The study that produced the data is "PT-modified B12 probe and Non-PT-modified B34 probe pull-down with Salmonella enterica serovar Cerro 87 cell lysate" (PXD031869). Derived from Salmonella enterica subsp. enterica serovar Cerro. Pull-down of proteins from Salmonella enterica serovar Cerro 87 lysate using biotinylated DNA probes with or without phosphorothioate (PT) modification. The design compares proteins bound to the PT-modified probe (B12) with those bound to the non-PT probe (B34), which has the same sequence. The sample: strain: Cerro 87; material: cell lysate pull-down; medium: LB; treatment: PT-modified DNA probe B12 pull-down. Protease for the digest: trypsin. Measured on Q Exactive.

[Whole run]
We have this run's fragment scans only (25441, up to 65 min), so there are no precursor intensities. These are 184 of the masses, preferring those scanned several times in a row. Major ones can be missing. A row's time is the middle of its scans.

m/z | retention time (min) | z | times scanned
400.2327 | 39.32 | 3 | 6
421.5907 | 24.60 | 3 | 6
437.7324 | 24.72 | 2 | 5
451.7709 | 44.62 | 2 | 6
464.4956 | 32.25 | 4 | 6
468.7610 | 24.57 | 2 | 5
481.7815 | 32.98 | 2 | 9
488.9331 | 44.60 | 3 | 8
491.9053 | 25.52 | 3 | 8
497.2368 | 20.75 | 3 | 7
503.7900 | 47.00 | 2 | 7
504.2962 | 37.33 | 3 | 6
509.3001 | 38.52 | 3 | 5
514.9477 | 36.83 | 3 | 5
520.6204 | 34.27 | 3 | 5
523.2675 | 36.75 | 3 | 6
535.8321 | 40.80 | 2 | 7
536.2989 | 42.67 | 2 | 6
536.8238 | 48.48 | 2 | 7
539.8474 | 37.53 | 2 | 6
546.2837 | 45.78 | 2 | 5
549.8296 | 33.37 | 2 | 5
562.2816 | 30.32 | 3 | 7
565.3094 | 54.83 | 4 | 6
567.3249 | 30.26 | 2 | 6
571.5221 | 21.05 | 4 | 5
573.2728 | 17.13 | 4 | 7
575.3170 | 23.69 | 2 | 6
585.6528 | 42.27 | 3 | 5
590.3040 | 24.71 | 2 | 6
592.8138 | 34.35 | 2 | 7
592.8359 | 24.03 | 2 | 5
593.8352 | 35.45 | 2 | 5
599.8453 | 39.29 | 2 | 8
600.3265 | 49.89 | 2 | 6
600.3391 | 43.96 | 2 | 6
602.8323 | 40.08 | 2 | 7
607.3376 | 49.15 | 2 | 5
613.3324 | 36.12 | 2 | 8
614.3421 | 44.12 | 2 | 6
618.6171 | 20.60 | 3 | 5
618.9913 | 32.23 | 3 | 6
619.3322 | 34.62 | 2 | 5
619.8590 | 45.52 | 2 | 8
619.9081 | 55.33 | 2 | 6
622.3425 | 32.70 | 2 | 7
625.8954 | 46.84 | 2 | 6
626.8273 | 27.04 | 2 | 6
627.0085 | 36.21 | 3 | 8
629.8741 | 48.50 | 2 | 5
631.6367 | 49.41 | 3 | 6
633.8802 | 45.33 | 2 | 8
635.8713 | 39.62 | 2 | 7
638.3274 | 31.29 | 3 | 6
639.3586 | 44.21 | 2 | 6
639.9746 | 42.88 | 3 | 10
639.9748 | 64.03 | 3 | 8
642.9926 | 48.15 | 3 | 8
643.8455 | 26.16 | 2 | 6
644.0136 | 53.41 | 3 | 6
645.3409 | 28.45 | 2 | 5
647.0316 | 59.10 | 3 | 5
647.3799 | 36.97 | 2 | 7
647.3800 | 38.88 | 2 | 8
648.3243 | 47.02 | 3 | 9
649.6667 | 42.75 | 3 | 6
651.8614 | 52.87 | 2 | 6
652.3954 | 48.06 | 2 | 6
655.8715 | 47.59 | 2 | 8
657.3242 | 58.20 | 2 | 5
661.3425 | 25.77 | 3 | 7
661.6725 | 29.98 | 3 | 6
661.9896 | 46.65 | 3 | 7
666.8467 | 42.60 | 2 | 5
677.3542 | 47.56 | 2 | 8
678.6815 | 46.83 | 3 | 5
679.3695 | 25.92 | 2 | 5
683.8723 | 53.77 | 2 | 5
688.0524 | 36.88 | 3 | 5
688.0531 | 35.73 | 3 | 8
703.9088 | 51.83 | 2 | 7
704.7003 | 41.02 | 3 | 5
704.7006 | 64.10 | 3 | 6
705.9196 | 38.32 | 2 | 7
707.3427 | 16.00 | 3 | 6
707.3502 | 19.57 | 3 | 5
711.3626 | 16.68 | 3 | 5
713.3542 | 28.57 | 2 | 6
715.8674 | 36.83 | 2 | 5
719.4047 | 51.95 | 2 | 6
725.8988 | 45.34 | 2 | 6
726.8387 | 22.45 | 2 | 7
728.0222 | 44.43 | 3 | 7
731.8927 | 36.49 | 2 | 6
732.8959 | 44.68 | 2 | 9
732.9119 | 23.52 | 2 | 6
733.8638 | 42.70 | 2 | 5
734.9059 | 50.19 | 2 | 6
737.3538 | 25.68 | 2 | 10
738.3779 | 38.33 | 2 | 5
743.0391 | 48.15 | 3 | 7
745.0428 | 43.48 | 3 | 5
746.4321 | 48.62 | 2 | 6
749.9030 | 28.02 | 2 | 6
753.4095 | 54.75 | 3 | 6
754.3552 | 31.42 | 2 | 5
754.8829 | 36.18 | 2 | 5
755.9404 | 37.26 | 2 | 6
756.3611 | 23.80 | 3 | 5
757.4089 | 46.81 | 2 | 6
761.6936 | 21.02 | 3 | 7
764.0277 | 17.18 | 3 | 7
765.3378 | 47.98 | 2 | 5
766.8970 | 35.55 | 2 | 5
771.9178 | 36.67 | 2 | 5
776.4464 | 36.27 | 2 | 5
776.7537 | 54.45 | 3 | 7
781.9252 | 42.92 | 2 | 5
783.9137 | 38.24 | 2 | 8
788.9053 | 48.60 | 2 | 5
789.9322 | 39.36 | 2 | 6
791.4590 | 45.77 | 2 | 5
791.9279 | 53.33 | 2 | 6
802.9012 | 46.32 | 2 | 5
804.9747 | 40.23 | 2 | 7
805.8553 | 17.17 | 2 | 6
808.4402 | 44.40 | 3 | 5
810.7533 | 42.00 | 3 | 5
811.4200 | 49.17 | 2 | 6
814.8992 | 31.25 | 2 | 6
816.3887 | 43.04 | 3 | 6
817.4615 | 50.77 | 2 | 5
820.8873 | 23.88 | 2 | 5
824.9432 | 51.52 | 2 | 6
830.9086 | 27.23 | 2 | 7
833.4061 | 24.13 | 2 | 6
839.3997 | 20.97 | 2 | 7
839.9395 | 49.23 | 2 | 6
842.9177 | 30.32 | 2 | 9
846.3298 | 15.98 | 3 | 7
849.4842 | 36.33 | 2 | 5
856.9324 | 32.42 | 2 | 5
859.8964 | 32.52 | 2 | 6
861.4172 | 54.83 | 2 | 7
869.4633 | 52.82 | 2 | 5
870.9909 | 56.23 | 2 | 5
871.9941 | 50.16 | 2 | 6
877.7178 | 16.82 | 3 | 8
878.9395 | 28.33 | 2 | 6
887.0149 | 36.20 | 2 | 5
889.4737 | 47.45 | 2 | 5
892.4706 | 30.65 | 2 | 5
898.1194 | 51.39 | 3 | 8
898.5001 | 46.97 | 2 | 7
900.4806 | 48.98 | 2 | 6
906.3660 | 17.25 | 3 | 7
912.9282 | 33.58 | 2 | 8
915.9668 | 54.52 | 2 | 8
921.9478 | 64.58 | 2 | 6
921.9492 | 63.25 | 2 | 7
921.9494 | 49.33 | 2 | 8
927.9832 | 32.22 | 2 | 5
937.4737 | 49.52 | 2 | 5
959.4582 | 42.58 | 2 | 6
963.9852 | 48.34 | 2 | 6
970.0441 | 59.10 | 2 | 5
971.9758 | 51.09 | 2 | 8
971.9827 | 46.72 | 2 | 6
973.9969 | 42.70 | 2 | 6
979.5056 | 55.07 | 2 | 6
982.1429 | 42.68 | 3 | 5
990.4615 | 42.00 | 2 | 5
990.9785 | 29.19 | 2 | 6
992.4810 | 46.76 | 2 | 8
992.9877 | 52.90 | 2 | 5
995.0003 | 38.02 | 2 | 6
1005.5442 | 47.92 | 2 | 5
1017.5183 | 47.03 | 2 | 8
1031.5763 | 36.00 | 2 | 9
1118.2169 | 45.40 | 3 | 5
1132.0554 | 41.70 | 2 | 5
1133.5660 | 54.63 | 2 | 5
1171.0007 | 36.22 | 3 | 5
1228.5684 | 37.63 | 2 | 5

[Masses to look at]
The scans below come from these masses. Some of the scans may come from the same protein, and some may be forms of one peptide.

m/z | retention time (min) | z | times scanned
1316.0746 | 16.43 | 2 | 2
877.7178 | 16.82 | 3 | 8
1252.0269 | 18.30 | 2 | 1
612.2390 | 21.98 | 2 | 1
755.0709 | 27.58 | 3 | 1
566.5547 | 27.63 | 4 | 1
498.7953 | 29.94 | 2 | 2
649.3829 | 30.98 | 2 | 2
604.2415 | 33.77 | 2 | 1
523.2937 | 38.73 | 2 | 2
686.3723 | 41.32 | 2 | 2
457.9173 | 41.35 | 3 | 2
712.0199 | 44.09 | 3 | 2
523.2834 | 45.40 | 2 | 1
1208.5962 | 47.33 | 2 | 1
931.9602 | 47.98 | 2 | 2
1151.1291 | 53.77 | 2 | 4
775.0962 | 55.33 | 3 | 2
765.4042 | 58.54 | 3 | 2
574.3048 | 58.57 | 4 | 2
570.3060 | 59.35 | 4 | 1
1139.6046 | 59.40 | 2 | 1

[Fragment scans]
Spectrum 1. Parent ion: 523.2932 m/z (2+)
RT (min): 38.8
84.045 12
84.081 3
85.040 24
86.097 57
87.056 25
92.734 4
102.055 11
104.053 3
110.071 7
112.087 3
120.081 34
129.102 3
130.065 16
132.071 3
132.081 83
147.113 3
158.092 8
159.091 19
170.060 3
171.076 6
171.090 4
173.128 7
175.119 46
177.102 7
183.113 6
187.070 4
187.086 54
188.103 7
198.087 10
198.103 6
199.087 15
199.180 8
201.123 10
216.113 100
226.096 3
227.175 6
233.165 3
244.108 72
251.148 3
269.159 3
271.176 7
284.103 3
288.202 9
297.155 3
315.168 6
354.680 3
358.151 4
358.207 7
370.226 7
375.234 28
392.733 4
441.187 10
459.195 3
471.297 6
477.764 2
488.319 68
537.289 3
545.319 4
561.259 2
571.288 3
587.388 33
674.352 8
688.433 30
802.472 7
Fragment assignments: 175.119 = y1 +R; 288.202 = y2 +L; 375.234 = y3 +S; 488.319 = y4 +L; 587.388 = y5 +V; 688.433 = y6 +T; 802.472 = y7 +N; 244.108 = b2 +GW; 358.151 = b3 +N; 459.195 = b4 +T; 158.092 = y1-NH3; 271.176 = y2-NH3; 358.207 = y3-NH3; 471.297 = y4-NH3; 392.733 = y7-H2O^2; 226.096 = b2-H2O; 441.187 = b4-H2O; 216.113 = a2; 173.128 = internal TV-CO; 183.113 = internal TV-H2O; 201.123 = internal TV; 297.155 = internal NTV-H2O; 315.168 = internal NTV; 86.097 = imm L/I; 87.056 = imm N; 112.087 = imm R-NH3; 159.091 = imm W
Top hit: GWNTVLSLR [0.99]

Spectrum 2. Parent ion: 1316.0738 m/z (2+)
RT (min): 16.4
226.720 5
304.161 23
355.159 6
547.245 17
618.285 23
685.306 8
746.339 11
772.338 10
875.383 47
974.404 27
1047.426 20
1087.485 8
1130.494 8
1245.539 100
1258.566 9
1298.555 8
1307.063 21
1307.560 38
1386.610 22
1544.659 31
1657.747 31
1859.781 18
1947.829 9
Fragment assignments: 304.161 = y2 +ER; 547.245 = y5 +GGE; 618.285 = y6 +A; 746.339 = y7 +Q; 875.383 = y8 +E; 1047.426 = y10 +GD; 1245.539 = y12 +PT; 1544.659 = y15 +GNQ; 1657.747 = y16 +L; 1859.781 = y18 +SD; 685.306 = b6; 772.338 = b7 +S; 974.404 = b9 +SD; 1087.485 = b10 +L; 1258.566 = b12 +GN; 1386.610 = b13 +Q; 355.159 = b3-H2O; 1307.063 = p-H2O^2; 1307.560 = p-NH3^2
Top hit: KDEPSQSSDLGNQPTGDEQAGGEER [0.99]

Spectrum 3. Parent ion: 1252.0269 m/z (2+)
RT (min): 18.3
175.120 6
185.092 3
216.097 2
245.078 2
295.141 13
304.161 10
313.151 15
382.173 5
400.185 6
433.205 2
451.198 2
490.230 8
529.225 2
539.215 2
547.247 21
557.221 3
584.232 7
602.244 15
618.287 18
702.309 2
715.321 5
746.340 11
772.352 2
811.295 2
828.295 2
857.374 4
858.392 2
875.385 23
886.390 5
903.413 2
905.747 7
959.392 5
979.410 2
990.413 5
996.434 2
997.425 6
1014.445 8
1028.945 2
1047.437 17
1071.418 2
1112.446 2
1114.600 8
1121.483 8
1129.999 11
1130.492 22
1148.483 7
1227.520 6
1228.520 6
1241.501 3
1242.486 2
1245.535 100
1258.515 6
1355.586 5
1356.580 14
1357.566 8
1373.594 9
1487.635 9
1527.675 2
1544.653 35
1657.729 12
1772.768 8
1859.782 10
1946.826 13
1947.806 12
Against scan 2, this peptide measures about 128.09 Da lighter. Recurring here: scan 2's y6, y7, y8, y10, y12, y15, y16 and y18. Moved by the same mass: that scan's b6 to 557.221 (b5 here), b10 to 959.392 (b9 here), b13 to 1258.515 (b12 here).
Fragment assignments: 175.120 = y1 +R; 304.161 = y2 +E; 433.205 = y3 +E; 490.230 = y4 +G; 547.247 = y5 +G; 618.287 = y6 +A; 746.340 = y7 +Q; 875.385 = y8 +E; 990.413 = y9 +D; 1047.437 = y10 +G; 1148.483 = y11 +T; 1245.535 = y12 +P; 1373.594 = y13 +Q; 1487.635 = y14 +N; 1544.653 = y15 +G; 1657.729 = y16 +L; 1772.768 = y17 +D; 1859.782 = y18 +S; 1946.826 = y19 +S; 1129.999 = y22^2 +PSQ; 245.078 = b2 +DE; 557.221 = b5 +PSQ; 959.392 = b9; 1258.515 = b12 +GNQ; 1355.586 = b13 +P; 857.374 = y8-H2O; 1227.520 = y12-H2O; 1228.520 = y12-NH3; 1356.580 = y13-NH3; 1028.945 = y20-H2O^2; 1121.483 = y22-NH3^2; 539.215 = b5-H2O; 828.295 = b8-H2O; 1112.446 = b11-H2O; 1241.501 = b12-NH3; 529.225 = a5; 185.092 = internal PS; 216.097 = internal SQ; 295.141 = internal PSQ-H2O; 313.151 = internal PSQ; 400.185 = internal PSQS; 602.244 = internal PSQSSD; 1130.492 = y22^2 iso1
Top hit: DEPSQSSDLGNQPTGDEQAGGEER [0.99]

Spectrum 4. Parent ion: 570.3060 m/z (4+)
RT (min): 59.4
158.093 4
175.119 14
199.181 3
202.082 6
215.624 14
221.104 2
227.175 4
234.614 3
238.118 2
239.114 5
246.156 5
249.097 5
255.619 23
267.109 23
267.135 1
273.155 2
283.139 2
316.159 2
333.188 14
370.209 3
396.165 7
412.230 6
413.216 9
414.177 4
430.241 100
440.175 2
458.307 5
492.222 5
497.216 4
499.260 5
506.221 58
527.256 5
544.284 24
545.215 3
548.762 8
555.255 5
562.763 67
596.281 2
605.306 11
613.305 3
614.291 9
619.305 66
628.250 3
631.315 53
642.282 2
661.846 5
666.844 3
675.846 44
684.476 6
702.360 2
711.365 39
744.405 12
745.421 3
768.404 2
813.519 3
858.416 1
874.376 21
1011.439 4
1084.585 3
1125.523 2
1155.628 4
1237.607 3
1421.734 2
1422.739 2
Fragment assignments: 175.119 = y1 +R; 246.156 = y2 +A; 333.188 = y3 +S; 430.241 = y4 +P; 215.624 = y4^2; 544.284 = y5 +N; 631.315 = y6 +S; 316.159 = y6^2; 744.405 = y7 +L; 267.109 = b2 +HE; 414.177 = b3 +F; 545.215 = b4 +M; 874.376 = b7 +TVE; 1011.439 = b8 +H; 506.221 = b8^2; 562.763 = b9^2 +L; 1237.607 = b10 +L; 619.305 = b10^2; 675.846 = b11^2 +L; 1421.734 = b12 +A; 711.365 = b12^2; 158.093 = y1-NH3; 412.230 = y4-H2O; 413.216 = y4-NH3; 527.256 = y5-NH3; 613.305 = y6-H2O; 614.291 = y6-NH3; 249.097 = b2-H2O; 396.165 = b3-H2O; 628.250 = b5-H2O; 497.216 = b8-H2O^2; 666.844 = b11-H2O^2; 702.360 = b12-H2O^2; 239.114 = a2; 199.181 = internal LL-CO; 202.082 = internal SN; 227.175 = internal LL; 1422.739 = b12 iso1
Top hit: HEFMTVEHLLLALLSNPSAR [0.99]

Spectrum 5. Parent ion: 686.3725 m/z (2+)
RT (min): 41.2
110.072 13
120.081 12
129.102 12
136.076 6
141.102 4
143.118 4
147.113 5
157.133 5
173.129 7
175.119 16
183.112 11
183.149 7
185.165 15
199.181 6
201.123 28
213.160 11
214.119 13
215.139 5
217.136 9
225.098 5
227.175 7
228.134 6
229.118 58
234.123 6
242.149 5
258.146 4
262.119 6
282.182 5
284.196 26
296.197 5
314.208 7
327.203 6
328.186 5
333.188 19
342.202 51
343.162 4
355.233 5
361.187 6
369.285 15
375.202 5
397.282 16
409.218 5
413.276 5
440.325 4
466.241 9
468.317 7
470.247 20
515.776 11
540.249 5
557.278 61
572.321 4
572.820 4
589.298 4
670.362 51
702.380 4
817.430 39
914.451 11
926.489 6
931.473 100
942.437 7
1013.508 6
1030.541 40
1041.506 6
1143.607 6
Fragment assignments: 175.119 = y1 +R; 333.188 = y3 +GT; 470.247 = y4 +H; 557.278 = y5 +S; 670.362 = y6 +I; 817.430 = y7 +F; 409.218 = y7^2; 931.473 = y8 +N; 466.241 = y8^2; 1030.541 = y9 +V; 515.776 = y9^2; 572.321 = y10^2 +I; 229.118 = b2 +LD; 342.202 = b3 +I; 702.380 = b6 +VNF; 540.249 = y5-NH3; 914.451 = y8-NH3; 1013.508 = y9-NH3; 201.123 = a2; 314.208 = a3; 185.165 = internal IV-CO; 213.160 = internal IV; 214.119 = internal VN; 225.098 = internal SH; 234.123 = internal NF-CO; 262.119 = internal NF; 327.203 = internal IVN; 328.186 = internal DIV; 361.187 = internal VNF; 375.202 = internal NFI; 110.072 = imm H; 120.081 = imm F; 572.820 = y10^2 iso1
Top hit: LDIVNFISHGTR [0.99]

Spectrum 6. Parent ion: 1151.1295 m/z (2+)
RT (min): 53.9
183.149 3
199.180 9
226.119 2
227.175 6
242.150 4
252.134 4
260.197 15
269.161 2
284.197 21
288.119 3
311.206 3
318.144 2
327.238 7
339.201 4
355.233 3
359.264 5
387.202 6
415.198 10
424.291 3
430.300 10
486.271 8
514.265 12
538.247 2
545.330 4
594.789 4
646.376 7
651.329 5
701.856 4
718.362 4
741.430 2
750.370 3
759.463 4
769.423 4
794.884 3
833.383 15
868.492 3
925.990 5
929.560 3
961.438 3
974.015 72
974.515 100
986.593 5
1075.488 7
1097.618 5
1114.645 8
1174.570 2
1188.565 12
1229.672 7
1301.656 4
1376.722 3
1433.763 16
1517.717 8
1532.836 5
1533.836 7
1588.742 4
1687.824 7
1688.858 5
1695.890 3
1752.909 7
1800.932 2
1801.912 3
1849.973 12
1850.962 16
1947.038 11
Fragment assignments: 260.197 = y2 +IK; 359.264 = y3 +V; 430.300 = y4 +A; 545.330 = y5 +D; 646.376 = y6 +T; 759.463 = y7 +L; 929.560 = y9 +GL; 986.593 = y10 +G; 1114.645 = y11 +Q; 1229.672 = y12 +D; 1433.763 = y14 +GF; 1532.836 = y15 +V; 1695.890 = y16 +Y; 1752.909 = y17 +G; 1849.973 = y18 +P; 1947.038 = y19 +P; 974.015 = y19^2; 227.175 = b2 +LI; 284.197 = b3 +G; 355.233 = b4 +A; 769.423 = b8; 868.492 = b9 +V; 1097.618 = y11-NH3; 199.180 = a2; 327.238 = a4; 741.430 = a8; 226.119 = internal GAP; 242.150 = internal IGA; 252.134 = internal PPG; 288.119 = internal TDA; 318.144 = internal PGY; 339.201 = internal IGAP; 415.198 = internal PPGY; 514.265 = internal PPGYV; 974.515 = y19^2 iso1; 1533.836 = y15 iso1; 1850.962 = y18 iso1
Top hit: LIGAPPGYVGFDQGGLLTDAVIK [0.99]

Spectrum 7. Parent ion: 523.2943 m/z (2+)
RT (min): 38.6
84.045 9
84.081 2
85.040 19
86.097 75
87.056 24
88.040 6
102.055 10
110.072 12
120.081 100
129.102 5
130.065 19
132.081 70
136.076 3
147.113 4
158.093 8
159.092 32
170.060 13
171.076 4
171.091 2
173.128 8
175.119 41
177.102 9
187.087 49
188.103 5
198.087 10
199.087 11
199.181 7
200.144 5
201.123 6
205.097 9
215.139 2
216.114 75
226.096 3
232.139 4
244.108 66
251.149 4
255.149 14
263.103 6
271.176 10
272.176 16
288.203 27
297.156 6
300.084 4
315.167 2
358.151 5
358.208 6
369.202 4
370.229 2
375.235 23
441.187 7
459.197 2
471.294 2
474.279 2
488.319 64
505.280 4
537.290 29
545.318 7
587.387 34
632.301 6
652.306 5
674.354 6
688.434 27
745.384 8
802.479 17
Same precursor as scan 1 and at about the same time. Recurring here: that scan's b4, y1, y2, y3, y4, y5, y6 and y7.
Fragment assignments: 175.119 = y1 +R; 288.203 = y2 +L; 375.235 = y3 +S; 488.319 = y4 +L; 587.387 = y5 +V; 688.434 = y6 +T; 802.479 = y7 +N; 244.108 = b2 +GW; 358.151 = b3 +N; 459.197 = b4 +T; 158.093 = y1-NH3; 271.176 = y2-NH3; 358.208 = y3-NH3; 471.294 = y4-NH3; 226.096 = b2-H2O; 441.187 = b4-H2O; 216.114 = a2; 173.128 = internal TV-CO; 201.123 = internal TV; 297.156 = internal NTV-H2O; 315.167 = internal NTV; 86.097 = imm L/I; 87.056 = imm N; 159.092 = imm W
Top hit: GWNTVLSLR [0.99]

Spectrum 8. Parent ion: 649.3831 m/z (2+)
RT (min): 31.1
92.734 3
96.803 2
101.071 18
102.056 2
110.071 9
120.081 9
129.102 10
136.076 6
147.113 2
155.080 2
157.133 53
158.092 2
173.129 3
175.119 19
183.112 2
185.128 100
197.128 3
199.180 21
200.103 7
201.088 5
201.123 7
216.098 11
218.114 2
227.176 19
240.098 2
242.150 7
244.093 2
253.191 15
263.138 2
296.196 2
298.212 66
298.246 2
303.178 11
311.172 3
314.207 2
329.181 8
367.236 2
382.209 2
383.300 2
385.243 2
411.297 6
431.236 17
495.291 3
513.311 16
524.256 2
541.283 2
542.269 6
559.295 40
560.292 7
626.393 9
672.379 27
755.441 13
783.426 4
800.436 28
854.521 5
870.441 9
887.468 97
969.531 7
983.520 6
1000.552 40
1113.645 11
Fragment assignments: 175.119 = y1 +R; 303.178 = y2 +Q; 431.236 = y3 +Q; 559.295 = y4 +Q; 672.379 = y5 +I; 800.436 = y6 +Q; 887.468 = y7 +S; 1000.552 = y8 +L; 1113.645 = y9 +L; 185.128 = b2 +AL; 298.212 = b3 +L; 411.297 = b4 +L; 626.393 = b6 +SQ; 158.092 = y1-NH3; 541.283 = y4-H2O; 542.269 = y4-NH3; 870.441 = y7-NH3; 983.520 = y8-NH3; 157.133 = a2; 383.300 = a4; 173.129 = internal LS-CO; 183.112 = internal LS-H2O; 199.180 = internal LL-CO; 201.123 = internal LS; 216.098 = internal SQ; 227.176 = internal LL; 242.150 = internal QI; 296.196 = internal LLS-H2O; 311.172 = internal LSQ-H2O; 314.207 = internal LLS; 329.181 = internal LSQ; 101.071 = imm Q
Top hit: ALLLSQIQQQR [0.99]

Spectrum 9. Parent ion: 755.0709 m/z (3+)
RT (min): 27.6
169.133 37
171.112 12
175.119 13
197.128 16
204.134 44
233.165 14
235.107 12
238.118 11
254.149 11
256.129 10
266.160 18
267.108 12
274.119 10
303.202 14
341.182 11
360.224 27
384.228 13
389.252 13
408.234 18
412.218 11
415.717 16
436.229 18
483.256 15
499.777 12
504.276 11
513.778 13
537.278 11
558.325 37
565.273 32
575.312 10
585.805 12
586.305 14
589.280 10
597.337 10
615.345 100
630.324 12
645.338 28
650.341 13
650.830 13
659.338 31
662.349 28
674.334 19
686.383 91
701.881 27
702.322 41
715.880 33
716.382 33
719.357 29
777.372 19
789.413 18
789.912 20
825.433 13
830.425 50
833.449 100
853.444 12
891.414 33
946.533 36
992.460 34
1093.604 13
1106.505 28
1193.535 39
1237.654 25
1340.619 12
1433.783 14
Fragment assignments: 204.134 = y2 +GK; 303.202 = y3 +V; 360.224 = y4 +G; 558.325 = y6 +PT; 615.345 = y7 +G; 686.383 = y8 +A; 833.449 = y9 +F; 946.533 = y10 +L; 1093.604 = y11 +F; 1237.654 = y13 +GS; 1433.783 = y15 +PV; 436.229 = b5; 565.273 = b6 +E; 830.425 = b8 +HK; 415.717 = b8^2; 513.778 = b10^2 +PV; 585.805 = b12^2 +GS; 659.338 = b13^2 +F; 715.880 = b14^2 +L; 789.413 = b15^2 +F; 853.444 = b17^2 +AG; 597.337 = y7-H2O; 650.830 = b13-NH3^2; 408.234 = a5; 537.278 = a6; 169.133 = internal PV-CO; 171.112 = internal GL; 197.128 = internal PV; 235.107 = internal SF; 238.118 = internal GPT-H2O; 254.149 = internal PVG; 256.129 = internal GPT; 266.160 = internal HK; 267.108 = internal HE; 341.182 = internal PVGS; 412.218 = internal PTGVG; 586.305 = b12^2 iso1; 716.382 = b14^2 iso1; 789.912 = b15^2 iso1
Top hit: AGLGHEHKPVGSFLFAGPTGVGK [0.99]

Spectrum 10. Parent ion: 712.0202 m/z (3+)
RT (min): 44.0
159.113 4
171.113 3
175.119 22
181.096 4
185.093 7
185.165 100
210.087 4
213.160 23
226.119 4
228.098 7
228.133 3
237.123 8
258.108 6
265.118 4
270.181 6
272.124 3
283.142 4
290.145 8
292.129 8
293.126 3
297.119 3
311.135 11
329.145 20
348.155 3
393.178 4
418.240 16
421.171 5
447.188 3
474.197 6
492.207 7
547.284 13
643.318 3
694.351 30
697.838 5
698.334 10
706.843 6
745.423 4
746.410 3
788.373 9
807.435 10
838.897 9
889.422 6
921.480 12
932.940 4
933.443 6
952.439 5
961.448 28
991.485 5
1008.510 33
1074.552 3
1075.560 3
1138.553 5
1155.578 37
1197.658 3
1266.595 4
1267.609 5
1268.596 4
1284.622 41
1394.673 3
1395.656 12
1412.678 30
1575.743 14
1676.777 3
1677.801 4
Fragment assignments: 175.119 = y1 +R; 290.145 = y2 +D; 418.240 = y3 +K; 547.284 = y4 +E; 694.351 = y5 +F; 807.435 = y6 +I; 921.480 = y7 +N; 1008.510 = y8 +S; 1155.578 = y9 +F; 1284.622 = y10 +E; 1412.678 = y11 +Q; 706.843 = y11^2; 1575.743 = y12 +Y; 788.373 = y12^2; 1676.777 = y13 +T; 838.897 = y13^2; 889.422 = y14^2 +T; 932.940 = y15^2 +S; 961.448 = y16^2 +G; 213.160 = b2 +VI; 270.181 = b3 +G; 991.485 = y8-NH3; 1138.553 = y9-NH3; 1394.673 = y11-H2O; 1395.656 = y11-NH3; 697.838 = y11-H2O^2; 698.334 = y11-NH3^2; 952.439 = y16-H2O^2; 185.165 = a2; 171.113 = internal IG; 228.133 = internal NI; 237.123 = internal TY-CO; 258.108 = internal QE; 265.118 = internal TY; 292.129 = internal YQ; 393.178 = internal TYQ; 421.171 = internal YQE; 492.207 = internal QEFS; 933.443 = y15^2 iso1
Top hit: VIGSTTYQEFSNIFEKDR [0.99]

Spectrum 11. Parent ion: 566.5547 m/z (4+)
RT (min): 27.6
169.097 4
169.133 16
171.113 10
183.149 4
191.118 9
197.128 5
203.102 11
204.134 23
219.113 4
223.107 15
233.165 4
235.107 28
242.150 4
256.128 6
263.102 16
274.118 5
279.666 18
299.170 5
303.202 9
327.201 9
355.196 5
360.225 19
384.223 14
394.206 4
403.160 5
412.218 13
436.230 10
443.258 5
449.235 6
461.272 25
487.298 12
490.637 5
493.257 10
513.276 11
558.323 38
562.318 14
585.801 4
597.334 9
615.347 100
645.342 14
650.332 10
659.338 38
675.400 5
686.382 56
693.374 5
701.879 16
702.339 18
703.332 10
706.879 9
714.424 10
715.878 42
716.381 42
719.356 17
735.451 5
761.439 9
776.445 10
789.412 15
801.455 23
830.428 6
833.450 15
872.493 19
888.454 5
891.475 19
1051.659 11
Same neutral mass as scan 9, at another charge and at about the same time. Shared peaks include scan 9's b15^2, y2, y3, y4, y6, y7, y8 and y9.
Fragment assignments: 204.134 = y2 +GK; 303.202 = y3 +V; 360.225 = y4 +G; 461.272 = y5 +T; 558.323 = y6 +P; 279.666 = y6^2; 615.347 = y7 +G; 686.382 = y8 +A; 833.450 = y9 +F; 242.150 = b3 +AGL; 299.170 = b4 +G; 436.230 = b5 +H; 702.339 = b7 +EH; 830.428 = b8 +K; 585.801 = b12^2; 659.338 = b13^2 +F; 715.878 = b14^2 +L; 789.412 = b15^2 +F; 443.258 = y5-H2O; 597.334 = y7-H2O; 650.332 = b13-H2O^2; 706.879 = b14-H2O^2; 169.133 = internal PV-CO; 171.113 = internal GL; 191.118 = internal FA-CO; 197.128 = internal PV; 219.113 = internal FA; 235.107 = internal SF; 256.128 = internal GPT; 355.196 = internal PTGV; 412.218 = internal PTGVG; 716.381 = b14^2 iso1
Top hit: AGLGHEHKPVGSFLFAGPTGVGK [0.99]

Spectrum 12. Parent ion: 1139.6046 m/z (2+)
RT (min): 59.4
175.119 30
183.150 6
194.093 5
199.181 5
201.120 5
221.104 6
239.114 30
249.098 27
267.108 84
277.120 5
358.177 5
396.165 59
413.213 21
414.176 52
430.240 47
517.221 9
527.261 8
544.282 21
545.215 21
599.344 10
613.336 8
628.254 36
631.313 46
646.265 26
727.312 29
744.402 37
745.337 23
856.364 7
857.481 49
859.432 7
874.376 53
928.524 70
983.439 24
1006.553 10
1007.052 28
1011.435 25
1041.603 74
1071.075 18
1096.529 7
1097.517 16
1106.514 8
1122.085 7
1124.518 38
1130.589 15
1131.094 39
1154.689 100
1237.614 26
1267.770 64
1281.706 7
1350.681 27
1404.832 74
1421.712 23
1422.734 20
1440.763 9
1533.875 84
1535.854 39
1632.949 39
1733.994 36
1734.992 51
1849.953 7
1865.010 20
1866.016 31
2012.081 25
Same neutral mass as scan 4, in a different charge state and at about the same time. Shared peaks include scan 4's b8, b10, b12, y1, y4, y5, y6 and y7.
Fragment assignments: 175.119 = y1 +R; 430.240 = y4 +PSA; 544.282 = y5 +N; 631.313 = y6 +S; 744.402 = y7 +L; 857.481 = y8 +L; 928.524 = y9 +A; 1041.603 = y10 +L; 1154.689 = y11 +L; 1267.770 = y12 +L; 1404.832 = y13 +H; 1533.875 = y14 +E; 1632.949 = y15 +V; 1733.994 = y16 +T; 1865.010 = y17 +M; 2012.081 = y18 +F; 1006.553 = y18^2; 1071.075 = y19^2 +E; 267.108 = b2 +HE; 414.176 = b3 +F; 545.215 = b4 +M; 646.265 = b5 +T; 745.337 = b6 +V; 874.376 = b7 +E; 1011.435 = b8 +H; 1124.518 = b9 +L; 1237.614 = b10 +L; 1350.681 = b11 +L; 1421.712 = b12 +A; 413.213 = y4-NH3; 527.261 = y5-NH3; 249.098 = b2-H2O; 396.165 = b3-H2O; 628.254 = b5-H2O; 727.312 = b6-H2O; 856.364 = b7-H2O; 1106.514 = b9-H2O; 239.114 = a2; 517.221 = a4; 983.439 = a8; 1096.529 = a9; 1130.589 = p-H2O^2; 1131.094 = p-NH3^2; 277.120 = internal EF; 1734.992 = y16 iso1; 1866.016 = y17 iso1
Top hit: HEFMTVEHLLLALLSNPSAR [0.99]

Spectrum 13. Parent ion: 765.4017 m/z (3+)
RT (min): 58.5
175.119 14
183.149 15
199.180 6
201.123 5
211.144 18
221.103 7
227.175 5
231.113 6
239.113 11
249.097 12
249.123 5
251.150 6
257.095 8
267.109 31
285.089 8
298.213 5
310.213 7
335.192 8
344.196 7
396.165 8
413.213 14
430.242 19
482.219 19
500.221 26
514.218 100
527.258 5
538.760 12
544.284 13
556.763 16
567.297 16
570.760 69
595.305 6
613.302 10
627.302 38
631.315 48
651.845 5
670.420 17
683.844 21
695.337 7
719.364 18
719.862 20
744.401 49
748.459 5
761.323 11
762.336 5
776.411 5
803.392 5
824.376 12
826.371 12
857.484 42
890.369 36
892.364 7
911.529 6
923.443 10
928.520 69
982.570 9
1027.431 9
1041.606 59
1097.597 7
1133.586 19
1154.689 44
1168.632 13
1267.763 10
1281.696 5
Relative to scan 4, the neutral mass is about 15.99 Da heavier. Shared peaks include that scan's b2, y1, y4, y5, y6 and y7. Moved by the same mass, divided by the ion's charge: that scan's b7 to 890.369, b8 to 1027.431, b8^2 to 514.218, b9^2 to 570.760, b10^2 to 627.302.
Fragment assignments: 175.119 = y1 +R; 430.242 = y4 +PSA; 544.284 = y5 +N; 631.315 = y6 +S; 744.401 = y7 +L; 857.484 = y8 +L; 928.520 = y9 +A; 1041.606 = y10 +L; 1154.689 = y11 +L; 1267.763 = y12 +L; 267.109 = b2 +HE; 761.323 = b6; 890.369 = b7 +E; 1027.431 = b8 +H; 514.218 = b8^2; 570.760 = b9^2 +L; 627.302 = b10^2 +L; 683.844 = b11^2 +L; 719.364 = b12^2 +A; 413.213 = y4-NH3; 527.258 = y5-NH3; 613.302 = y6-H2O; 249.097 = b2-H2O; 396.165 = b3-H2O; 826.371 = b7-CH4SO; 239.113 = a2; 199.180 = internal LL-CO; 201.123 = internal TV; 227.175 = internal LL; 251.150 = internal HL; 298.213 = internal LLA; 719.862 = b12^2 iso1
Top hit: HEFM[Oxidation]TVEHLLLALLSNPSAR [0.99]
Probably mixed in: FTIADAYLFTVLR/2 at m/z 765.42, with 249.123 = b2; 911.529 = y7; 982.570 = y8; 1097.597 = y9; 1168.632 = y10

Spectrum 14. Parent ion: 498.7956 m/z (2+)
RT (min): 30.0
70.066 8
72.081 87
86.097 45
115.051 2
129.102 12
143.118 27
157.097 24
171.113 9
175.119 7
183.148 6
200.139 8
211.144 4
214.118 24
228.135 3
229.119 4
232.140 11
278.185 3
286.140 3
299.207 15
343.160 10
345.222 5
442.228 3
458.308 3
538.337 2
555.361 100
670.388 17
Fragment assignments: 175.119 = y1 +R; 232.140 = y2 +G; 345.222 = y3 +I; 458.308 = y4 +L; 555.361 = y5 +P; 278.185 = y5^2; 670.388 = y6 +D; 157.097 = b2 +VG; 214.118 = b3 +G; 442.228 = b5 +ID; 538.337 = y5-NH3; 129.102 = a2; 115.051 = internal GG; 143.118 = internal GI-CO; 171.113 = internal GI; 183.148 = internal PL-CO; 211.144 = internal PL; 228.135 = internal GGI; 229.119 = internal ID; 286.140 = internal GID; 343.160 = internal GGID; 70.066 = imm P; 72.081 = imm V; 86.097 = imm L/I
Top hit: VGGIDPLIGR [0.99]

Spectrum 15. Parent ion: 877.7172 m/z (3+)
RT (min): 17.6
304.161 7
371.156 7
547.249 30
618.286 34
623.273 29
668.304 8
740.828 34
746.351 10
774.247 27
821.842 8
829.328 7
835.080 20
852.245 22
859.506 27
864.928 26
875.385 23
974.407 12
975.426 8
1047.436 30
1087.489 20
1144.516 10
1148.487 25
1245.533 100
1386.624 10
The same neutral mass as scan 2, in a different charge state. Recurring here: that scan's b13, y2, y5, y6, y7, y8, y10 and y12.
Fragment assignments: 304.161 = y2 +ER; 547.249 = y5 +GGE; 618.286 = y6 +A; 746.351 = y7 +Q; 875.385 = y8 +E; 1047.436 = y10 +GD; 1148.487 = y11 +T; 1245.533 = y12 +P; 623.273 = y12^2; 974.407 = b9; 1087.489 = b10 +L; 1144.516 = b11 +G; 1386.624 = b13 +NQ; 371.156 = internal PTGD
Top hit: KDEPSQSSDLGNQPTGDEQAGGEER [0.90]

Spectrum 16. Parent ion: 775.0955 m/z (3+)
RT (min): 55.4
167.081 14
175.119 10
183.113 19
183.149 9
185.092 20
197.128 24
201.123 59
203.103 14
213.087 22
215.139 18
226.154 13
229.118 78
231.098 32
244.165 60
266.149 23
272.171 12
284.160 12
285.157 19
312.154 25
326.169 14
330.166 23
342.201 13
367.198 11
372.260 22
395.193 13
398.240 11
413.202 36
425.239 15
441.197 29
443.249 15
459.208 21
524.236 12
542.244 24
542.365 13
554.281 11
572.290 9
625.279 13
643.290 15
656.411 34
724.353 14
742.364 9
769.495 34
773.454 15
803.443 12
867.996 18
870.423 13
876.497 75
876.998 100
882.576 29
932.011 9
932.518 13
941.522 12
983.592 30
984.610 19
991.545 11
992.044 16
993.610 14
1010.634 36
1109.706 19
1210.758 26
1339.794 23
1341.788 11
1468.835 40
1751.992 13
Fragment assignments: 244.165 = y2 +PK; 372.260 = y3 +K; 542.365 = y5 +GL; 656.411 = y6 +N; 769.495 = y7 +I; 882.576 = y8 +I; 1010.634 = y9 +Q; 1109.706 = y10 +V; 1210.758 = y11 +T; 1339.794 = y12 +E; 1468.835 = y13 +E; 1751.992 = y16 +PSV; 876.497 = y16^2; 991.545 = y18^2 +TE; 229.118 = b2 +ID; 342.201 = b3 +I; 443.249 = b4 +T; 572.290 = b5 +E; 226.154 = y2-H2O; 993.610 = y9-NH3; 932.011 = y17-H2O^2; 425.239 = b4-H2O; 554.281 = b5-H2O; 201.123 = a2; 167.081 = internal PS-H2O; 185.092 = internal PS; 197.128 = internal IT-H2O; 203.103 = internal TE-CO; 213.087 = internal TE-H2O; 215.139 = internal IT; 231.098 = internal TE; 266.149 = internal PSV-H2O; 284.160 = internal PSV; 285.157 = internal ING; 312.154 = internal DIT-H2O; 330.166 = internal DIT; 398.240 = internal IING; 413.202 = internal EPSV; 459.208 = internal DITE; 542.244 = internal PSVEE; 643.290 = internal PSVEET; 876.998 = y16^2 iso1; 932.518 = y17-H2O^2 iso1; 992.044 = y18^2 iso1
Top hit: IDITEPSVEETVQIINGLKPK [0.99]

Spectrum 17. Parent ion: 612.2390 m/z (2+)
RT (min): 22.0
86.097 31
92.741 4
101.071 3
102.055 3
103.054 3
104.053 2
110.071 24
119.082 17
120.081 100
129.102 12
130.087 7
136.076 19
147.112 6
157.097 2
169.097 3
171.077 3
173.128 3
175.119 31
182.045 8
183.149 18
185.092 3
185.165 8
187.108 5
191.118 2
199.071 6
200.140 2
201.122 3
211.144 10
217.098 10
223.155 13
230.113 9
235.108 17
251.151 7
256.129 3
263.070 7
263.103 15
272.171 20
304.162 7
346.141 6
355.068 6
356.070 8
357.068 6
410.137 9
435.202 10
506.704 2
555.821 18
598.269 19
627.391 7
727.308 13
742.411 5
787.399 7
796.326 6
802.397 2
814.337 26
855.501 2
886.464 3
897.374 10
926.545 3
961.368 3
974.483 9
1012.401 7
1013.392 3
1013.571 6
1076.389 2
Fragment assignments: 175.119 = y1 +R; 304.162 = y2 +E; 435.202 = y3 +M; 598.269 = y4 +Y; 727.308 = y5 +E; 814.337 = y6 +S; 961.368 = y7 +M[Oxidation]; 263.103 = b2 +FD; 410.137 = b3 +M[Oxidation]; 796.326 = y6-H2O; 897.374 = y7-CH4SO; 1012.401 = y8-CH4SO; 346.141 = b3-CH4SO; 235.108 = a2; 263.070 = internal DM[Oxidation]; 102.055 = imm E; 104.053 = imm M; 120.081 = imm F; 136.076 = imm Y
Top hit: FDM[Oxidation]SEYMER [0.99]
Probably mixed in: LPSALDNRPLK/2 at m/z 612.36, with 147.112 = y1; 211.144 = b2; 627.391 = y5; 855.501 = y7; 926.545 = y8; 1013.571 = y9

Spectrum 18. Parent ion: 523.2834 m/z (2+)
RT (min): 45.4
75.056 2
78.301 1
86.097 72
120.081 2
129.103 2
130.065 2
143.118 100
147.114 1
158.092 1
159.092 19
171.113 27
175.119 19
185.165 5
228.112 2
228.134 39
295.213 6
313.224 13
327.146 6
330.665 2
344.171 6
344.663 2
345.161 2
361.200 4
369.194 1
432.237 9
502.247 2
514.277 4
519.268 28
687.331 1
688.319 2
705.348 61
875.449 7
Fragment assignments: 175.119 = y1 +R; 361.200 = y2 +W; 432.237 = y3 +A; 519.268 = y4 +S; 705.348 = y5 +W; 875.449 = y7 +GI; 171.113 = b2 +GL; 228.134 = b3 +G; 158.092 = y1-NH3; 344.171 = y2-NH3; 687.331 = y5-H2O; 688.319 = y5-NH3; 344.663 = y5-NH3^2; 143.118 = a2; 514.277 = p-H2O^2; 86.097 = imm L/I; 159.092 = imm W
Top hit: GLGIWSAWR [0.99]

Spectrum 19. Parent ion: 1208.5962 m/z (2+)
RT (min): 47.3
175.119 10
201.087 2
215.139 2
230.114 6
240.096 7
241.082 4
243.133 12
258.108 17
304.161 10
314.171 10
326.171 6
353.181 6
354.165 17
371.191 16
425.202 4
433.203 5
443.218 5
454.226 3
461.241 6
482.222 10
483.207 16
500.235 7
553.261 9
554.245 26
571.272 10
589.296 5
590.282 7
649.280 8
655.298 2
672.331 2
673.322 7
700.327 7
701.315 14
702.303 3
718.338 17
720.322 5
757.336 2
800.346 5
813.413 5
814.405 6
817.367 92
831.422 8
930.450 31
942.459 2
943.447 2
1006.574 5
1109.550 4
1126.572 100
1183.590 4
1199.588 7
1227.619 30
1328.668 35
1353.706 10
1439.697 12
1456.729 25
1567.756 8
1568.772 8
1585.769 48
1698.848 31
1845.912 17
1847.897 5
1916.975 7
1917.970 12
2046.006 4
Fragment assignments: 175.119 = y1 +R; 304.161 = y2 +E; 433.203 = y3 +E; 649.280 = y5 +SE; 720.322 = y6 +A; 817.367 = y7 +P; 930.450 = y8 +L; 1126.572 = y10 +PV; 1227.619 = y11 +T; 1328.668 = y12 +T; 1456.729 = y13 +Q; 1585.769 = y14 +E; 1698.848 = y15 +I; 1845.912 = y16 +F; 1916.975 = y17 +A; 2046.006 = y18 +E; 258.108 = b2 +QE; 371.191 = b3 +L; 500.235 = b4 +E; 571.272 = b5 +A; 718.338 = b6 +F; 831.422 = b7 +I; 702.303 = y6-H2O; 800.346 = y7-NH3; 1109.550 = y10-NH3; 1439.697 = y13-NH3; 1567.756 = y14-H2O; 240.096 = b2-H2O; 241.082 = b2-NH3; 353.181 = b3-H2O; 354.165 = b3-NH3; 482.222 = b4-H2O; 483.207 = b4-NH3; 553.261 = b5-H2O; 554.245 = b5-NH3; 700.327 = b6-H2O; 701.315 = b6-NH3; 813.413 = b7-H2O; 814.405 = b7-NH3; 942.459 = b8-H2O; 943.447 = b8-NH3; 230.114 = a2; 1199.588 = p-H2O^2; 201.087 = internal EA; 215.139 = internal EL-CO; 243.133 = internal EL; 314.171 = internal LEA; 461.241 = internal LEAF; 1568.772 = y14-H2O iso1; 1917.970 = y17 iso1
Top hit: QELEAFIEQTTPVLPASEEER [0.99]

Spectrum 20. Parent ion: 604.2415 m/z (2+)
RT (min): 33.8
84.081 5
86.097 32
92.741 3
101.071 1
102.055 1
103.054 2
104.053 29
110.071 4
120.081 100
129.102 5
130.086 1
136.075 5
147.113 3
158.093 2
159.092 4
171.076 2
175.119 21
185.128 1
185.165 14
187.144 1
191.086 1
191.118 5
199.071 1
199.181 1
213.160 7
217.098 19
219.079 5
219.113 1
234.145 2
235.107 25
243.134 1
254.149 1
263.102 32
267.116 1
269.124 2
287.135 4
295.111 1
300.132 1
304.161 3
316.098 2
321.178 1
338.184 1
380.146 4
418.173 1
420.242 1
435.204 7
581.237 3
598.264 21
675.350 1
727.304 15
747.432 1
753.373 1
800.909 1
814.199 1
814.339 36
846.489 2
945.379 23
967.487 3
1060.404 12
Compared with scan 17, the neutral mass is about 16.00 Da lighter. Recurring here: scan 17's b2, y1, y2, y3, y4, y5 and y6. Shifted by that mass: that scan's y7 to 945.379.
Fragment assignments: 175.119 = y1 +R; 304.161 = y2 +E; 435.204 = y3 +M; 598.264 = y4 +Y; 727.304 = y5 +E; 814.339 = y6 +S; 945.379 = y7 +M; 1060.404 = y8 +D; 263.102 = b2 +FD; 158.093 = y1-NH3; 287.135 = y2-NH3; 418.173 = y3-NH3; 581.237 = y4-NH3; 235.107 = a2; 191.086 = internal MS-CO; 219.079 = internal MS; 267.116 = internal YM-CO; 295.111 = internal YM; 380.146 = internal SEY; 102.055 = imm E; 104.053 = imm M; 120.081 = imm F; 136.075 = imm Y
Top hit: FDMSEYMER [0.99]

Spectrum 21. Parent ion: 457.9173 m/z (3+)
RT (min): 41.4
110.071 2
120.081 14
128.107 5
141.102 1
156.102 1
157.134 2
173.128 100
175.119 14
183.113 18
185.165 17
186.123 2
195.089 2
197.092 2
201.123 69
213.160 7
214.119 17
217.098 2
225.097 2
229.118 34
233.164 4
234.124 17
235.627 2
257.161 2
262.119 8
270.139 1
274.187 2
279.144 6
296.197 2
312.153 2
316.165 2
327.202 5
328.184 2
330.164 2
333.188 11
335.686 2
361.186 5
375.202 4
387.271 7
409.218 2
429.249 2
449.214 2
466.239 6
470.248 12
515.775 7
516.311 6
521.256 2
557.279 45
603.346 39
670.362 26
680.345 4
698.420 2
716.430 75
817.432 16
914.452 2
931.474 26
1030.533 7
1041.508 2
Same neutral mass as scan 5, in a different charge state and at about the same time. Recurring here: scan 5's y5, y6, y7, y7^2, y8, y8^2, y9 and y9^2.
Fragment assignments: 175.119 = y1 +R; 333.188 = y3 +GT; 470.248 = y4 +H; 235.627 = y4^2; 557.279 = y5 +S; 279.144 = y5^2; 670.362 = y6 +I; 335.686 = y6^2; 817.432 = y7 +F; 409.218 = y7^2; 931.474 = y8 +N; 466.239 = y8^2; 1030.533 = y9 +V; 515.775 = y9^2; 229.118 = b2 +LD; 316.165 = y3-NH3; 270.139 = y5-H2O^2; 914.452 = y8-NH3; 201.123 = a2; 185.165 = internal IV-CO; 186.123 = internal VN-CO; 195.089 = internal HG; 213.160 = internal IV; 214.119 = internal VN; 225.097 = internal SH; 234.124 = internal NF-CO; 262.119 = internal NF; 327.202 = internal IVN; 328.184 = internal DIV; 361.186 = internal VNF; 375.202 = internal NFI; 110.071 = imm H; 120.081 = imm F
Top hit: LDIVNFISHGTR [0.99]

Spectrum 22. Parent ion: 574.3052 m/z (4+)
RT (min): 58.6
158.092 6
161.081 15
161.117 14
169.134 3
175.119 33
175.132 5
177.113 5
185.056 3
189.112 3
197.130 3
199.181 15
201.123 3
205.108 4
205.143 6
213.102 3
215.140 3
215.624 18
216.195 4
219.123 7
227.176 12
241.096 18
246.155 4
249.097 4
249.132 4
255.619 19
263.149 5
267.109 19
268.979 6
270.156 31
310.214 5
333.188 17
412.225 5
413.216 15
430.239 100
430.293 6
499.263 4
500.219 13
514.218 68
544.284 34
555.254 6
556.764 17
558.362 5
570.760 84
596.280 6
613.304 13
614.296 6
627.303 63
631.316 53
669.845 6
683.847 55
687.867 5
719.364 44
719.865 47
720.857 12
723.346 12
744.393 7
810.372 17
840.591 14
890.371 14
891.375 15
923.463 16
The same neutral mass as scan 13, at another charge and at about the same time. The peaks in common include scan 13's b10^2, b11^2, b12^2, y1, y4, y5, y6 and y7.
Fragment assignments: 175.119 = y1 +R; 246.155 = y2 +A; 333.188 = y3 +S; 430.239 = y4 +P; 215.624 = y4^2; 544.284 = y5 +N; 631.316 = y6 +S; 744.393 = y7 +L; 267.109 = b2 +HE; 890.371 = b7; 514.218 = b8^2 +H; 570.760 = b9^2 +L; 627.303 = b10^2 +L; 683.847 = b11^2 +L; 719.364 = b12^2 +A; 158.092 = y1-NH3; 413.216 = y4-NH3; 613.304 = y6-H2O; 249.097 = b2-H2O; 199.181 = internal LL-CO; 201.123 = internal TV; 227.176 = internal LL; 719.865 = b12^2 iso1; 891.375 = b7 iso1
Top hit: HEFM[Oxidation]TVEHLLLALLSNPSAR [0.99]

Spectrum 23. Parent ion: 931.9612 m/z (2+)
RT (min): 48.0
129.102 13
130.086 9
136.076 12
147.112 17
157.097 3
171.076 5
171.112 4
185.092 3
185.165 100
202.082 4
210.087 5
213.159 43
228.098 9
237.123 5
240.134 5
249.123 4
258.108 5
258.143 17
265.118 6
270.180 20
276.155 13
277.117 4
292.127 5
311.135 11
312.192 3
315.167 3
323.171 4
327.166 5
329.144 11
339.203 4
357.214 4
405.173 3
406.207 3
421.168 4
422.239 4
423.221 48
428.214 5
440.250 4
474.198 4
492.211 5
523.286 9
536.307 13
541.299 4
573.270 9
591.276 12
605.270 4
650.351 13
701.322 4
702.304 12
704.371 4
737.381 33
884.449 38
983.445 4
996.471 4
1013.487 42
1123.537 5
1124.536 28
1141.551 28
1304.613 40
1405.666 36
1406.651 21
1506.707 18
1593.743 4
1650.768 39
Relative to scan 10, this peptide measures about 271.13 Da lighter. Shared peaks include that scan's b2 and b3. Shifted by that mass: that scan's y3 to 147.112 (y1 here), y4 to 276.155 (y2 here), y5 to 423.221 (y3 here), y6 to 536.307 (y4 here), y7 to 650.351 (y5 here).
Fragment assignments: 147.112 = y1 +K; 276.155 = y2 +E; 423.221 = y3 +F; 536.307 = y4 +I; 650.351 = y5 +N; 737.381 = y6 +S; 884.449 = y7 +F; 1013.487 = y8 +E; 1141.551 = y9 +Q; 1304.613 = y10 +Y; 1405.666 = y11 +T; 1506.707 = y12 +T; 1593.743 = y13 +S; 1650.768 = y14 +G; 213.159 = b2 +VI; 270.180 = b3 +G; 357.214 = b4 +S; 129.102 = y1-H2O; 130.086 = y1-NH3; 258.143 = y2-H2O; 996.471 = y8-NH3; 1123.537 = y9-H2O; 1124.536 = y9-NH3; 339.203 = b4-H2O; 440.250 = b5-H2O; 541.299 = b6-H2O; 185.165 = a2; 171.112 = internal IG; 202.082 = internal SN; 237.123 = internal TY-CO; 249.123 = internal EF-CO; 258.108 = internal QE; 265.118 = internal TY; 277.117 = internal EF; 292.127 = internal YQ; 315.167 = internal SNI; 405.173 = internal QEF; 421.168 = internal YQE; 492.211 = internal QEFS; 136.076 = imm Y
Top hit: VIGSTTYQEFSNIFEK [0.99]

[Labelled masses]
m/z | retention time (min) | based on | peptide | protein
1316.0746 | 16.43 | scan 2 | KDEPSQSSDLGNQPTGDEQAGGEER | clpA
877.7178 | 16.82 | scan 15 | KDEPSQSSDLGNQPTGDEQAGGEER | clpA
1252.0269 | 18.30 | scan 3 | DEPSQSSDLGNQPTGDEQAGGEER | clpA
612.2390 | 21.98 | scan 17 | FDM[Oxidation]SEYMER | clpA
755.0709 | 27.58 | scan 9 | AGLGHEHKPVGSFLFAGPTGVGK | clpA
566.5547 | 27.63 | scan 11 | AGLGHEHKPVGSFLFAGPTGVGK | clpA
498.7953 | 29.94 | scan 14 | VGGIDPLIGR | clpA
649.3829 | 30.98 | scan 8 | ALLLSQIQQQR | Inner membrane protein YqjK (A0A2T9QB53)
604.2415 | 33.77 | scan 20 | FDMSEYMER | clpA
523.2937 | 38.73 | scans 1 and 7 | GWNTVLSLR | Inner membrane protein YqjK (A0A2T9QB53)
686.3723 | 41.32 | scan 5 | LDIVNFISHGTR | clpA
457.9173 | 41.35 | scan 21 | LDIVNFISHGTR | clpA
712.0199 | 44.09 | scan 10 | VIGSTTYQEFSNIFEKDR | clpA
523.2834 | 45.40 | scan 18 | GLGIWSAWR | Inner membrane protein YqjK (A0A2T9QB53)
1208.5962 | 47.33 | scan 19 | QELEAFIEQTTPVLPASEEER | clpA
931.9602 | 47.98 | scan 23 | VIGSTTYQEFSNIFEK | clpA
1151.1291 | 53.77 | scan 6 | LIGAPPGYVGFDQGGLLTDAVIK | clpA
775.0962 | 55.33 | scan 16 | IDITEPSVEETVQIINGLKPK | clpA
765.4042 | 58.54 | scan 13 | HEFM[Oxidation]TVEHLLLALLSNPSAR | clpA
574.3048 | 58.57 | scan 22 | HEFM[Oxidation]TVEHLLLALLSNPSAR | clpA
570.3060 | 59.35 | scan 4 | HEFMTVEHLLLALLSNPSAR | clpA
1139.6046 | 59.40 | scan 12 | HEFMTVEHLLLALLSNPSAR | clpA

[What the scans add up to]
- Scans 1, 7, 8 and 18: 3 peptides of Inner membrane protein YqjK (A6E75_18565, A0A2T9QB53). These scans cover residues 12-22, 42-50 and 78-86 of its 99 residues.
- Scans 2, 3, 4, 5, 6, 9, 10, 11, 12, 13, 14, 15, 16, 17, 19, 20, 21, 22 and 23: 12 peptides of ATP-dependent Clp protease ATP-binding subunit ClpA (clpA, A0A2T9QAZ8). These scans cover residues 22-41, 56-76, 132-168, 182-191, 318-335, 344-364, 479-501, 519-527 and 533-555 of its 758 residues.